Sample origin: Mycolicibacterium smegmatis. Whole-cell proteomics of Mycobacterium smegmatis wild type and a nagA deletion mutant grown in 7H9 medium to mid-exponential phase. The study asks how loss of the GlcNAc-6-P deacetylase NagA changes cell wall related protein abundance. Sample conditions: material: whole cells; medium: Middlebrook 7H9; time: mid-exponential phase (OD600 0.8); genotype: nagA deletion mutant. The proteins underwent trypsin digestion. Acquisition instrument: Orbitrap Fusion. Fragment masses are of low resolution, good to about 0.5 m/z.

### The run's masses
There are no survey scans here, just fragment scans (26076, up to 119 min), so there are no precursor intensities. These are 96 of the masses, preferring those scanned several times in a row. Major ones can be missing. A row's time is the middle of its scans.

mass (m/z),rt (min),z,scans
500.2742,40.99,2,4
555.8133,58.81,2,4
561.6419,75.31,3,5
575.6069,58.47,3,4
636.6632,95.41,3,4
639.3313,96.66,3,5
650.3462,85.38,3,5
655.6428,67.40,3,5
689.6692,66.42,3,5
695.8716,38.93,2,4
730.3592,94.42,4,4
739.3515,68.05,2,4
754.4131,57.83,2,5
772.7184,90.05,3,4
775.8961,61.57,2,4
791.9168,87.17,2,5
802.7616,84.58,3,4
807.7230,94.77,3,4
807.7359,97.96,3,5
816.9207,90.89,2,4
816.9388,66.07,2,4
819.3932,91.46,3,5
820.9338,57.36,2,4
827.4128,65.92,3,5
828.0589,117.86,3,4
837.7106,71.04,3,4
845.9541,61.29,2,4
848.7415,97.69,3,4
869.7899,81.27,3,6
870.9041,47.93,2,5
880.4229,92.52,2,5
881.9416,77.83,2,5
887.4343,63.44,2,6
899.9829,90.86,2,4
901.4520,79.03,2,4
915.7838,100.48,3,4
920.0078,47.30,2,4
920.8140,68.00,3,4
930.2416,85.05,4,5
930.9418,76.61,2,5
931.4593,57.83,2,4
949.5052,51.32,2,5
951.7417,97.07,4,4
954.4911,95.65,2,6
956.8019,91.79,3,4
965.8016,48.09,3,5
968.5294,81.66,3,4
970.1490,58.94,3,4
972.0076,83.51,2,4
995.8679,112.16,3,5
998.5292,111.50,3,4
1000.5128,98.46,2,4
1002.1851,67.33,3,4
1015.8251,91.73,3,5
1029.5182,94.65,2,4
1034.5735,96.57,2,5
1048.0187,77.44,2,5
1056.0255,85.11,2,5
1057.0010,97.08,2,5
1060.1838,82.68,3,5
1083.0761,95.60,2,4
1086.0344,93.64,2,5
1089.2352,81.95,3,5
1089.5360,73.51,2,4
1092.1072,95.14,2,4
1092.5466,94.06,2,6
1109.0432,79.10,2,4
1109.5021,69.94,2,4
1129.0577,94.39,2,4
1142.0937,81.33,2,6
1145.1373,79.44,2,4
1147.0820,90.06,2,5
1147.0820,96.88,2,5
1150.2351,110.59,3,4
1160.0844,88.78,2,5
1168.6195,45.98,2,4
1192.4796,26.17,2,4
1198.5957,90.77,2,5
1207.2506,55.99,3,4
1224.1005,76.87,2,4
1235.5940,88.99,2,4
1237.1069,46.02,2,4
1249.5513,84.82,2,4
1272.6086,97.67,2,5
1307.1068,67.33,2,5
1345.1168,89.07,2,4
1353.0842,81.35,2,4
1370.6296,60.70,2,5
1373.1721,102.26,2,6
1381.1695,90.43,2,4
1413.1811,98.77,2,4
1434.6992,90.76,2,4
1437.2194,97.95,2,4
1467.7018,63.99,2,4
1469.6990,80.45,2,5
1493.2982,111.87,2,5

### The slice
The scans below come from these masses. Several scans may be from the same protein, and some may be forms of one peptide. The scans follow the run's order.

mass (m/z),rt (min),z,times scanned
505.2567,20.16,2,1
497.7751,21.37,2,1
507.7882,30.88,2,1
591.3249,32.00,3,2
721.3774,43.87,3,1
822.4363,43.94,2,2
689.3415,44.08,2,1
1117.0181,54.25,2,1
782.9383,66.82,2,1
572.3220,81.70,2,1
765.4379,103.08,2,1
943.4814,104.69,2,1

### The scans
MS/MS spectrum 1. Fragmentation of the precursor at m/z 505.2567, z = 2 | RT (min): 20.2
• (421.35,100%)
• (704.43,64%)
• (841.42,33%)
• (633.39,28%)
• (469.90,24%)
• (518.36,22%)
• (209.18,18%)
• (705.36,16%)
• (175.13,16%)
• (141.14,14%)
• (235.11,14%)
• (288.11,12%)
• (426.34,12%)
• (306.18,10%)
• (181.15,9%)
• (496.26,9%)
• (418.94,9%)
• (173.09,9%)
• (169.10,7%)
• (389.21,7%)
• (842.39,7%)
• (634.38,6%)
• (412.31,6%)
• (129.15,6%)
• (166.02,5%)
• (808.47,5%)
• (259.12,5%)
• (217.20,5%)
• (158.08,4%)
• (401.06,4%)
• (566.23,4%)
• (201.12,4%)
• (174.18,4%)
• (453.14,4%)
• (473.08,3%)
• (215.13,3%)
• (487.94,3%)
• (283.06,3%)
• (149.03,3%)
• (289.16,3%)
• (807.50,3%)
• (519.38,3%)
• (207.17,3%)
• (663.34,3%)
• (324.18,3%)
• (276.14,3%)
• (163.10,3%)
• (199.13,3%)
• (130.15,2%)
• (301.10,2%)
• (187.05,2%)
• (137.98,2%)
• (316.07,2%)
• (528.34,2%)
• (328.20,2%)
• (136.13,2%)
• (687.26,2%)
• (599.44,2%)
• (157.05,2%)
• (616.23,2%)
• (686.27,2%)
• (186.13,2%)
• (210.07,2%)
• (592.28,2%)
Best candidate: APHADEITR
ID confidence: 99%
From: Phosphoglucomutase/phosphomannomutase (MSMEG_1695, A0QT33)
Ion assignments: 141.14 a2, 158.08 y1-NH3, 169.10 b2, 175.13 y1, 259.12 y2-NH3, 276.14 y2, 288.11 b3-H2O, 306.18 b3, 389.21 y3, 421.35 y7++, 469.90 y8++, 496.26 precursor-H2O++, 518.36 y4, 519.38 y4 iso1, 633.39 y5, 634.38 y5 iso1, 704.43 y6, 705.36 y6 iso1, 841.42 y7, 842.39 y7 iso1

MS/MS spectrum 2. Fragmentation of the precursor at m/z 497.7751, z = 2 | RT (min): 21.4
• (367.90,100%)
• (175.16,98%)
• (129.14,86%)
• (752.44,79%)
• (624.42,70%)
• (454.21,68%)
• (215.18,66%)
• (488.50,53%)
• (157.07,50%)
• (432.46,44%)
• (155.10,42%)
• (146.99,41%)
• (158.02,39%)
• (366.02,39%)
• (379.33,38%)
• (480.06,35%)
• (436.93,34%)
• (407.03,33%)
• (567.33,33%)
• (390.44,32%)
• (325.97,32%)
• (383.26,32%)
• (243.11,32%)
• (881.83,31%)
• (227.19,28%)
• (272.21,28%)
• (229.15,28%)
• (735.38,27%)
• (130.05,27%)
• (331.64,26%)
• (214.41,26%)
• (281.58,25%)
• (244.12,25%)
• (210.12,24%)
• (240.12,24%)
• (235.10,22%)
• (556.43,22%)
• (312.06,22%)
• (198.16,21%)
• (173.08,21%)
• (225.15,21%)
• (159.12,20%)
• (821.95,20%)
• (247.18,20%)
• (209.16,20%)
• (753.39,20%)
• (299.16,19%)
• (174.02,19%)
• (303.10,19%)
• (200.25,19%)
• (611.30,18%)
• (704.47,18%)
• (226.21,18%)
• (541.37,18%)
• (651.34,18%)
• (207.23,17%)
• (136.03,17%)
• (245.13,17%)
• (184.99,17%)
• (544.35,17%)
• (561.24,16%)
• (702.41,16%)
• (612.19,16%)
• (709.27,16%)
Best candidate: LEQGLAAHR
ID confidence: 99%
From: amidase (MSMEG_0821, A0QQN6)
Ion assignments: 157.07 y1-H2O, 175.16 y1, 215.18 a2, 225.15 b2-H2O, 243.11 b2, 383.26 y3, 454.21 y4, 488.50 precursor-H2O++, 541.37 b5, 567.33 y5, 624.42 y6, 735.38 y7-NH3, 752.44 y7, 753.39 y7 iso1

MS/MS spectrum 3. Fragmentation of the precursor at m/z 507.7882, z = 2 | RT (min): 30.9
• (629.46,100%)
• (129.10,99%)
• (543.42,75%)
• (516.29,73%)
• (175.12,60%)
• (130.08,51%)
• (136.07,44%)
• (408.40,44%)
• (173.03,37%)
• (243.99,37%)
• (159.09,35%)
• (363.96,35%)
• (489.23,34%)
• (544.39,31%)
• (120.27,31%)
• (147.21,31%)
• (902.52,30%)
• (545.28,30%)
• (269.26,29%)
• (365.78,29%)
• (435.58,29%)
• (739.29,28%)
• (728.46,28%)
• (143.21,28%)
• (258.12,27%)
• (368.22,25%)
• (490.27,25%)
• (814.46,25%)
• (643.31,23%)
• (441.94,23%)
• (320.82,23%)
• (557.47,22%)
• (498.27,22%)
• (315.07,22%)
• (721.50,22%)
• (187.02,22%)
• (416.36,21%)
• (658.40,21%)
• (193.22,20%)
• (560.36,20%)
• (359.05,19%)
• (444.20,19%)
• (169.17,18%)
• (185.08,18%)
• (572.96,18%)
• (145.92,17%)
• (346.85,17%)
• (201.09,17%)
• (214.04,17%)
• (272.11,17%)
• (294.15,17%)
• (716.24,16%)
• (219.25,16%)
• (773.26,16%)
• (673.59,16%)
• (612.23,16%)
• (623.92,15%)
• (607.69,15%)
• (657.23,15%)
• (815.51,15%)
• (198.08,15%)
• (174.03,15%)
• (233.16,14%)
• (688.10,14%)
Best candidate: AGASVIGVNAR
ID confidence: 99%
From: Indole-3-glycerol phosphate synthase (trpC, A0QX95)
Ion assignments: 129.10 b2, 175.12 y1, 368.22 b5-H2O, 408.40 y8++, 516.29 y5, 629.46 y6, 728.46 y7, 815.51 y8

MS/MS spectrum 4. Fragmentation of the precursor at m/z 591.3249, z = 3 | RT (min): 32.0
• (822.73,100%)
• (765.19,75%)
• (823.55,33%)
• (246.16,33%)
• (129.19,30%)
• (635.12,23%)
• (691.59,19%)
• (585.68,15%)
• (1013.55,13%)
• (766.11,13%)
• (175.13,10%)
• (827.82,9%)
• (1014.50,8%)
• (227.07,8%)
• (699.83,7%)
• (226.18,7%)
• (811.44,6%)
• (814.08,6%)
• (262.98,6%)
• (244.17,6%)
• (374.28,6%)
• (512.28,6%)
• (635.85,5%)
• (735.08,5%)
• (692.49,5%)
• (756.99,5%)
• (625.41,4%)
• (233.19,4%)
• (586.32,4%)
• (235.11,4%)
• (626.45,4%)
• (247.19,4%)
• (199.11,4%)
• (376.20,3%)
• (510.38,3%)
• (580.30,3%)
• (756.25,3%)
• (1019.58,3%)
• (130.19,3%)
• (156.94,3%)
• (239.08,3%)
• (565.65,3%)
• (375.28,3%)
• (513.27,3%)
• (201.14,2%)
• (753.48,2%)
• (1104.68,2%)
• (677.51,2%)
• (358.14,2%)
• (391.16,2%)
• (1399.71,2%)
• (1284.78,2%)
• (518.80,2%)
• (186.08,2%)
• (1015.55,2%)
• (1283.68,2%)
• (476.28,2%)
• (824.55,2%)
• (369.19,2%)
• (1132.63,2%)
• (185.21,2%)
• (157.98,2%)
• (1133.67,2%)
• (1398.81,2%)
Best candidate: KDFIVRPYQIHEAR
ID confidence: 99%
From: Indole-3-glycerol phosphate synthase (trpC, A0QX95)
Ion assignments: 175.13 y1, 226.18 b2-H2O, 227.07 b2-NH3, 244.17 b2, 246.16 y2, 358.14 y3-NH3, 374.28 b3-NH3, 391.16 b3, 512.28 y4, 513.27 y4 iso1, 586.32 b5-NH3, 625.41 y5, 635.12 y10++, 691.59 y11++, 753.48 y6, 765.19 y12++, 822.73 y13++, 1013.55 y8, 1014.50 y8 iso1, 1019.58 b8

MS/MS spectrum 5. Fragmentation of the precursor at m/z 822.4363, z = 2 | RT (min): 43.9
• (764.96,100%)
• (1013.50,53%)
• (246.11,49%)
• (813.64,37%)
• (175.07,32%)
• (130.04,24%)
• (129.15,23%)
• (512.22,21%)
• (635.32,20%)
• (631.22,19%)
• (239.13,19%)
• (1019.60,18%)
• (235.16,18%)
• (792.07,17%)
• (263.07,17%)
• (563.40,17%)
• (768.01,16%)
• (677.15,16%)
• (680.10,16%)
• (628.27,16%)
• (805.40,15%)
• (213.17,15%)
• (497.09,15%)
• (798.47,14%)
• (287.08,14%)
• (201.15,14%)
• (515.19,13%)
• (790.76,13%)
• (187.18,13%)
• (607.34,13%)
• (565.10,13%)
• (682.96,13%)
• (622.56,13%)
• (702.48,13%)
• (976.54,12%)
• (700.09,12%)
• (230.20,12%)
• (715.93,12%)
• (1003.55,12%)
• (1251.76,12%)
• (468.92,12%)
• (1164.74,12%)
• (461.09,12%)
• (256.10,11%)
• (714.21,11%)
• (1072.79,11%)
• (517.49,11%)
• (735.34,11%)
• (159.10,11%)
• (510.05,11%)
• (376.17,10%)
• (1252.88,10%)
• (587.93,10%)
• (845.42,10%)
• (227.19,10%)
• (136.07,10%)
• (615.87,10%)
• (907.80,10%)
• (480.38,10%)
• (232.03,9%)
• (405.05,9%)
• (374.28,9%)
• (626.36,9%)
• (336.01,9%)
Compared with scan 4, the neutral mass is about 128.09 Da lighter. The peaks in common include scan 4's y1, y2, y4, y8 and y12++. Moved by the same mass: scan 4's b3 to 263.07 (b2 here).
Best candidate: DFIVRPYQIHEAR
ID confidence: 99%
From: Indole-3-glycerol phosphate synthase (trpC, A0QX95)
Ion assignments: 136.07 imm Y, 175.07 y1, 235.16 a2, 246.11 y2, 263.07 b2, 376.17 b3, 512.22 y4, 607.34 y5-H2O, 631.22 b5, 635.32 b10++ or y10++, 735.34 y6-H2O or b12++, 764.96 y12++, 813.64 precursor-H2O++, 1013.50 y8, 1019.60 b8

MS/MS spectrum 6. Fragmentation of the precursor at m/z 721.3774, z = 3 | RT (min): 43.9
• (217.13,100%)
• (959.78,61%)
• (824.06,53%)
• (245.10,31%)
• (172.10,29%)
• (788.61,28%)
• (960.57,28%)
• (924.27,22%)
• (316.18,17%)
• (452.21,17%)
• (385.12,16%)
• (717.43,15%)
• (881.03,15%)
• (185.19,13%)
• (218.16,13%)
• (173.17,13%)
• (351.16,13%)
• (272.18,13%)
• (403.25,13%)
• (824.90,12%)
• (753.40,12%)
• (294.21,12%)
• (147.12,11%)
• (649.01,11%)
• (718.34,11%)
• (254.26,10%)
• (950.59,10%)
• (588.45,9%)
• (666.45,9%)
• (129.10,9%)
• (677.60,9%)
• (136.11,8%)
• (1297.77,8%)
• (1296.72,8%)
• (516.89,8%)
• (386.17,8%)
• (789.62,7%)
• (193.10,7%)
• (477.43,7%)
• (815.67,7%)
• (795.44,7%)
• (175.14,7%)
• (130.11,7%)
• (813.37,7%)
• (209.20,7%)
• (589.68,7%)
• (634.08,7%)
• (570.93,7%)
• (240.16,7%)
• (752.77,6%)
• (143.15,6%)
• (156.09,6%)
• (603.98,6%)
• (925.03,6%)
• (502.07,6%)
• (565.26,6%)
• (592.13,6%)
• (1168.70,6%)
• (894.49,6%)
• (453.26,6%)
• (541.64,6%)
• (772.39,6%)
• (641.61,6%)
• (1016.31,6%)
Best candidate: MLASIAAAHGAHHVETLTGFK
ID confidence: 99%
From: Phosphoglucomutase/phosphomannomutase (MSMEG_1695, A0QT33)
Ion assignments: 129.10 y1-H2O, 147.12 y1, 217.13 a2, 245.10 b2, 294.21 y2, 316.18 b3, 351.16 y3, 385.12 b4-H2O, 403.25 b4, 452.21 y4, 565.26 y5, 649.01 y12++, 666.45 y6, 717.43 y13++, 752.77 y14++, 788.61 y15++, 795.44 y7, 824.06 y16++, 894.49 y8, 924.27 y18++, 950.59 y19-H2O++, 959.78 y19++, 1016.31 y20++, 1168.70 y10, 1296.72 y12, 1297.77 y12 iso1

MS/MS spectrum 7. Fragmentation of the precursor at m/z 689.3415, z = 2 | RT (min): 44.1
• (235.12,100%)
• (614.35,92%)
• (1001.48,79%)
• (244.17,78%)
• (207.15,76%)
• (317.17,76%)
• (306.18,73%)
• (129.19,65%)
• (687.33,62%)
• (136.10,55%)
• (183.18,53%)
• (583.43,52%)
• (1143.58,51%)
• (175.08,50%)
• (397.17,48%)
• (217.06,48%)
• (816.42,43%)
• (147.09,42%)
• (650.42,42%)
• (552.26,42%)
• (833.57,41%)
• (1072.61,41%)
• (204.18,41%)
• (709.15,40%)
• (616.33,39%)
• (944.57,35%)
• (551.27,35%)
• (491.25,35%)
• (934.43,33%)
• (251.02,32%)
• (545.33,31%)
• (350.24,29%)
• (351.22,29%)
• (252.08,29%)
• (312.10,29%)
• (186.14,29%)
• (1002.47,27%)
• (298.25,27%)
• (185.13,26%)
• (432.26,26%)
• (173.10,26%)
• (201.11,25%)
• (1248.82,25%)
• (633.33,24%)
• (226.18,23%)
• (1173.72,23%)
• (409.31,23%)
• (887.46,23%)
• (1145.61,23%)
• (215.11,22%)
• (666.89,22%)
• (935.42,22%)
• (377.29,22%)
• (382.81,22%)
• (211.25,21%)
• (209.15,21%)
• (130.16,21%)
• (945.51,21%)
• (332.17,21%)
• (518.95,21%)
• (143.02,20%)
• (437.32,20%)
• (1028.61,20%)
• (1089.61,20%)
Best candidate: YAAAGGAEAALDAAR
ID confidence: 99%
From: Pantothenate synthetase (panC, A0R580)
Ion assignments: 175.08 y1, 207.15 a2, 217.06 b2-H2O, 235.12 b2, 306.18 b3, 317.17 y3, 377.29 b4, 432.26 y4, 491.25 b6, 545.33 y5, 616.33 y6, 687.33 y7, 816.42 y8, 887.46 y9, 944.57 y10, 945.51 y10 iso1, 1001.48 y11, 1002.47 y11 iso1, 1072.61 y12, 1143.58 y13

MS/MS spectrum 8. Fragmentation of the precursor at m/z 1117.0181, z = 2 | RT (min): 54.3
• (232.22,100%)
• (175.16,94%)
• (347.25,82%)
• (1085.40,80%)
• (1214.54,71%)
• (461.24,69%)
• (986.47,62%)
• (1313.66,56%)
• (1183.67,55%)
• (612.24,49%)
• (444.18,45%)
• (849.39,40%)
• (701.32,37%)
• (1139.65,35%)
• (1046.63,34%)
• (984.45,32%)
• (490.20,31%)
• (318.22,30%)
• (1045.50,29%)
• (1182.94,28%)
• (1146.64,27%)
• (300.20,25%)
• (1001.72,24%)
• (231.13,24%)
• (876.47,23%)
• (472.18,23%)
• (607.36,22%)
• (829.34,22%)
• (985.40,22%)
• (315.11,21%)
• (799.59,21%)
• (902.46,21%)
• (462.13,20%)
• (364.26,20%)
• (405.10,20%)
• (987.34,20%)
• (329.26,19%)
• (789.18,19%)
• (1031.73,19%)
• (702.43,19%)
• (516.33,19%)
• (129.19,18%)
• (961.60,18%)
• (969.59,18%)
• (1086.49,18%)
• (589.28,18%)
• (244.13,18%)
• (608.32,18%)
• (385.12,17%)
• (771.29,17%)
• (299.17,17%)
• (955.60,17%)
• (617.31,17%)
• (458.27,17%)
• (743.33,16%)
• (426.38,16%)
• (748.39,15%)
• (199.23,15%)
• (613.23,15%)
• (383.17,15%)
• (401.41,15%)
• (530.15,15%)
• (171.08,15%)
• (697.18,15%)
Best candidate: TESLGM(ox)TALVEVHTEEEADR
ID confidence: 99%
From: Indole-3-glycerol phosphate synthase (trpC, A0QX95)
Ion assignments: 175.16 y1, 231.13 b2, 300.20 b3-H2O, 318.22 b3, 472.18 y4-H2O, 490.20 y4, 607.36 a6, 617.31 b6-H2O, 748.39 y6, 849.39 y7, 902.46 b9-H2O, 986.47 y8, 987.34 y8 iso1, 1085.40 y9, 1086.49 y9 iso1, 1214.54 y10, 1313.66 y11

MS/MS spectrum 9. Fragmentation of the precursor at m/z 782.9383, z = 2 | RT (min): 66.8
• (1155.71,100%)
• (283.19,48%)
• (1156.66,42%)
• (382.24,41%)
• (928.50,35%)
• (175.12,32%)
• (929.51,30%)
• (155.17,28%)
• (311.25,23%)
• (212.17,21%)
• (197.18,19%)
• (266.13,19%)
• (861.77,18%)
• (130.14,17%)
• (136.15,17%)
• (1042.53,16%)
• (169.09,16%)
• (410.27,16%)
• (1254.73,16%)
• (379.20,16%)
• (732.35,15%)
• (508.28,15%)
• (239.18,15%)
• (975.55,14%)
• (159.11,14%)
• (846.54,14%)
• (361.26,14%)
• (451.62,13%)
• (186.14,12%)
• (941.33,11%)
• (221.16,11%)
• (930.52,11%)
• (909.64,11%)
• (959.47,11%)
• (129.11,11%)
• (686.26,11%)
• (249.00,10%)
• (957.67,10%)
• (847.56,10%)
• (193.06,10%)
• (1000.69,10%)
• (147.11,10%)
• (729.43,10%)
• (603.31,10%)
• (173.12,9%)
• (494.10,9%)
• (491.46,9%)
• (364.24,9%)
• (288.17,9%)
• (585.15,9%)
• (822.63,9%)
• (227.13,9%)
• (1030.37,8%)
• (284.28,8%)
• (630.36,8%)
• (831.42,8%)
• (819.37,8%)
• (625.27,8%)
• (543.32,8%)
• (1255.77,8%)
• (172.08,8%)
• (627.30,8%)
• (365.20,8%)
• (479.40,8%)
Best candidate: GPGVVPVLSESPGTIR
ID confidence: 99%
From: CAIB/BAIF family protein (MSMEG_2073, A0QU46)
Ion assignments: 155.17 b2, 175.12 y1, 212.17 b3, 283.19 a4, 288.17 y2, 311.25 b4, 382.24 a5, 410.27 b5, 479.40 a6, 543.32 y5, 630.36 y6, 846.54 y8, 959.47 y9, 1155.71 y11, 1156.66 y11 iso1, 1254.73 y12, 1255.77 y12 iso1

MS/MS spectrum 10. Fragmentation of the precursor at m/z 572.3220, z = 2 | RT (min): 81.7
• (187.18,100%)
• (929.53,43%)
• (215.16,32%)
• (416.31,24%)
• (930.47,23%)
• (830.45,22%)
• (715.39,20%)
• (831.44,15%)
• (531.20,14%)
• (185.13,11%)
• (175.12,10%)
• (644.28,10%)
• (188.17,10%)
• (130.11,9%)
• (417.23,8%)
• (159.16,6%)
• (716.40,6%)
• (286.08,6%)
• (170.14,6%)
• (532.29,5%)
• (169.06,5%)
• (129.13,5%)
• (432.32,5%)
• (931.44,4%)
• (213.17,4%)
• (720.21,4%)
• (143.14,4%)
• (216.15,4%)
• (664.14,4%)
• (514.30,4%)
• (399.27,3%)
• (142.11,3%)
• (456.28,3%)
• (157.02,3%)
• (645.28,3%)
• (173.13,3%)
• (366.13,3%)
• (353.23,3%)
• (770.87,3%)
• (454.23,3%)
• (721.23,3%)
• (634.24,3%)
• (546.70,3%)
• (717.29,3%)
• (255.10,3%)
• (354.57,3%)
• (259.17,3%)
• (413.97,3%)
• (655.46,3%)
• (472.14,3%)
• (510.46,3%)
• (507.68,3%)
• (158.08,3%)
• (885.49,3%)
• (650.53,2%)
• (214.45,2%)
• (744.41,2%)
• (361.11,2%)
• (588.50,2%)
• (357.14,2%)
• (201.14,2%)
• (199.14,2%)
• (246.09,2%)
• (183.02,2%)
Best candidate: TIVDALDGLAR
ID confidence: 99%
From: Phosphoglucomutase/phosphomannomutase (MSMEG_1695, A0QT33)
Ion assignments: 175.12 y1, 187.18 a2, 215.16 b2, 246.09 y2, 399.27 y4-NH3, 416.31 y4, 417.23 y4 iso1, 514.30 y5-NH3, 531.20 y5, 532.29 y5 iso1, 644.28 y6, 645.28 y6 iso1, 715.39 y7, 716.40 y7 iso1, 830.45 y8, 929.53 y9, 930.47 y9 iso1

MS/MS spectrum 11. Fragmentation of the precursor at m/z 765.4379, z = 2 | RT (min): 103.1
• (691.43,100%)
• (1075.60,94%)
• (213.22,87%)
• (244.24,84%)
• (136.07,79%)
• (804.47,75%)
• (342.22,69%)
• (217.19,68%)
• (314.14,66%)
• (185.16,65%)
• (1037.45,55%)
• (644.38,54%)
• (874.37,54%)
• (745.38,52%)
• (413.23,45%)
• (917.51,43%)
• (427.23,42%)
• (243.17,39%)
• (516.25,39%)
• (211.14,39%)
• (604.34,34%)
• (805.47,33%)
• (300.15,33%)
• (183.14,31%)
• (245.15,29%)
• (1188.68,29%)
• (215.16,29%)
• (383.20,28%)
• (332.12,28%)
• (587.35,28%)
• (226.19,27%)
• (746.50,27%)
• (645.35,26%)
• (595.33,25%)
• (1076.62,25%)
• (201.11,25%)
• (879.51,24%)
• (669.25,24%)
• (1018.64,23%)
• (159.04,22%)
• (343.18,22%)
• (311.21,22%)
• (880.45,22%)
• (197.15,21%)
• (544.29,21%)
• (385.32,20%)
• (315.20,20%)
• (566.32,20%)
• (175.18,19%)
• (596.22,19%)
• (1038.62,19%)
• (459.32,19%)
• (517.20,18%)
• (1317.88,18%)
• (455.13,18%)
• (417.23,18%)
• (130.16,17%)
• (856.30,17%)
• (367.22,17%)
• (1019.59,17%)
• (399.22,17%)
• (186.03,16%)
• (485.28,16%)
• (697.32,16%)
Best candidate: VLELGTLISGPFAGR
ID confidence: 99%
From: CAIB/BAIF family protein (MSMEG_2073, A0QU46)
Ion assignments: 175.18 y1, 185.16 a2, 213.22 b2, 215.16 y2-NH3, 314.14 a3, 342.22 b3, 459.32 y9++, 587.35 y6-NH3, 595.33 b6-H2O, 604.34 y6, 691.43 y7, 804.47 y8, 805.47 y8 iso1, 917.51 y9, 1018.64 y10, 1019.59 y10 iso1, 1075.60 y11, 1076.62 y11 iso1, 1188.68 y12, 1317.88 y13

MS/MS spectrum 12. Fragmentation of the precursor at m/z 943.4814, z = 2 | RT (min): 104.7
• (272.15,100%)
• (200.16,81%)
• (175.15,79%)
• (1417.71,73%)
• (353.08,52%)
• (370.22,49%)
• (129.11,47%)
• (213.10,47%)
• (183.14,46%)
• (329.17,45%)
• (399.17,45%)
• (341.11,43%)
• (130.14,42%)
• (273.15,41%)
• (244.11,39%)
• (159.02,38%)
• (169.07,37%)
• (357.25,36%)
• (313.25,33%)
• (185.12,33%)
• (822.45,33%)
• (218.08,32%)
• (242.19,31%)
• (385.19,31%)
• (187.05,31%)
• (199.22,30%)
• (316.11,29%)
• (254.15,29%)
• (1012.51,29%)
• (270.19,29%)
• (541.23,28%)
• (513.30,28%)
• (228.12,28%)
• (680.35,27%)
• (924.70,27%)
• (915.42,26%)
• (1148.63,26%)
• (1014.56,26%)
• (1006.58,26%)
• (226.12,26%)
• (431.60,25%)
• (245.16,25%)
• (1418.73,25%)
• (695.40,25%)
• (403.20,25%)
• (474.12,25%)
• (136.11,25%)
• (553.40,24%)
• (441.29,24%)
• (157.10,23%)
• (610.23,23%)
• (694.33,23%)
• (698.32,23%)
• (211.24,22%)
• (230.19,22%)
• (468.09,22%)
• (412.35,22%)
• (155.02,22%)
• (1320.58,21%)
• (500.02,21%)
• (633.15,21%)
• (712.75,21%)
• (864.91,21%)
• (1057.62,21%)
Best candidate: AQLGVPGDAAALWQAFDR
ID confidence: 99%
From: 3-ketoacyl-ACP/CoA redutase (MSMEG_2029, A0QU03)
Ion assignments: 157.10 y1-H2O, 159.02 imm W, 175.15 y1, 183.14 b2-NH3, 200.16 b2, 272.15 y2-H2O, 313.25 b3, 370.22 b4, 441.29 a5, 822.45 y6, 1006.58 y8, 1148.63 y10, 1320.58 y12, 1417.71 y13, 1418.73 y13 iso1

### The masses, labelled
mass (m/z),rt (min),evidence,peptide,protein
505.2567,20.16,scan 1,APHADEITR,Phosphoglucomutase/phosphomannomutase (A0QT33)
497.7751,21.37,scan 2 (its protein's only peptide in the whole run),LEQGLAAHR,amidase (A0QQN6) (rests on one peptide)
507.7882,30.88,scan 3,AGASVIGVNAR,trpC
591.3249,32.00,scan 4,KDFIVRPYQIHEAR,trpC
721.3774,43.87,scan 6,MLASIAAAHGAHHVETLTGFK,Phosphoglucomutase/phosphomannomutase (A0QT33)
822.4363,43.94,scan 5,DFIVRPYQIHEAR,trpC
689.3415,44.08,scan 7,YAAAGGAEAALDAAR,panC
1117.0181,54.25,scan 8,TESLGM(ox)TALVEVHTEEEADR,trpC
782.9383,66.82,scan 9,GPGVVPVLSESPGTIR,CAIB/BAIF family protein (A0QU46)
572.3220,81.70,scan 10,TIVDALDGLAR,Phosphoglucomutase/phosphomannomutase (A0QT33)
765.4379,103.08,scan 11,VLELGTLISGPFAGR,CAIB/BAIF family protein (A0QU46)
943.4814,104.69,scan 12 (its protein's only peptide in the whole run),AQLGVPGDAAALWQAFDR,3-ketoacyl-ACP/CoA redutase (A0QU03) (rests on one peptide)

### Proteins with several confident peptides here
- Scans 1, 6 and 10: 3 peptides of Phosphoglucomutase/phosphomannomutase (MSMEG_1695, A0QT33). These scans cover residues 176-184, 341-361 and 415-425 of its 538 residues.
- Scans 3, 4, 5 and 8: 4 peptides of Indole-3-glycerol phosphate synthase (trpC, A0QX95). These scans cover residues 119-132, 158-177 and 181-191 of its 272 residues.
- Scans 9 and 11: 2 peptides of CAIB/BAIF family protein (MSMEG_2073, A0QU46). These scans cover residues 11-25 and 350-365 of its 400 residues.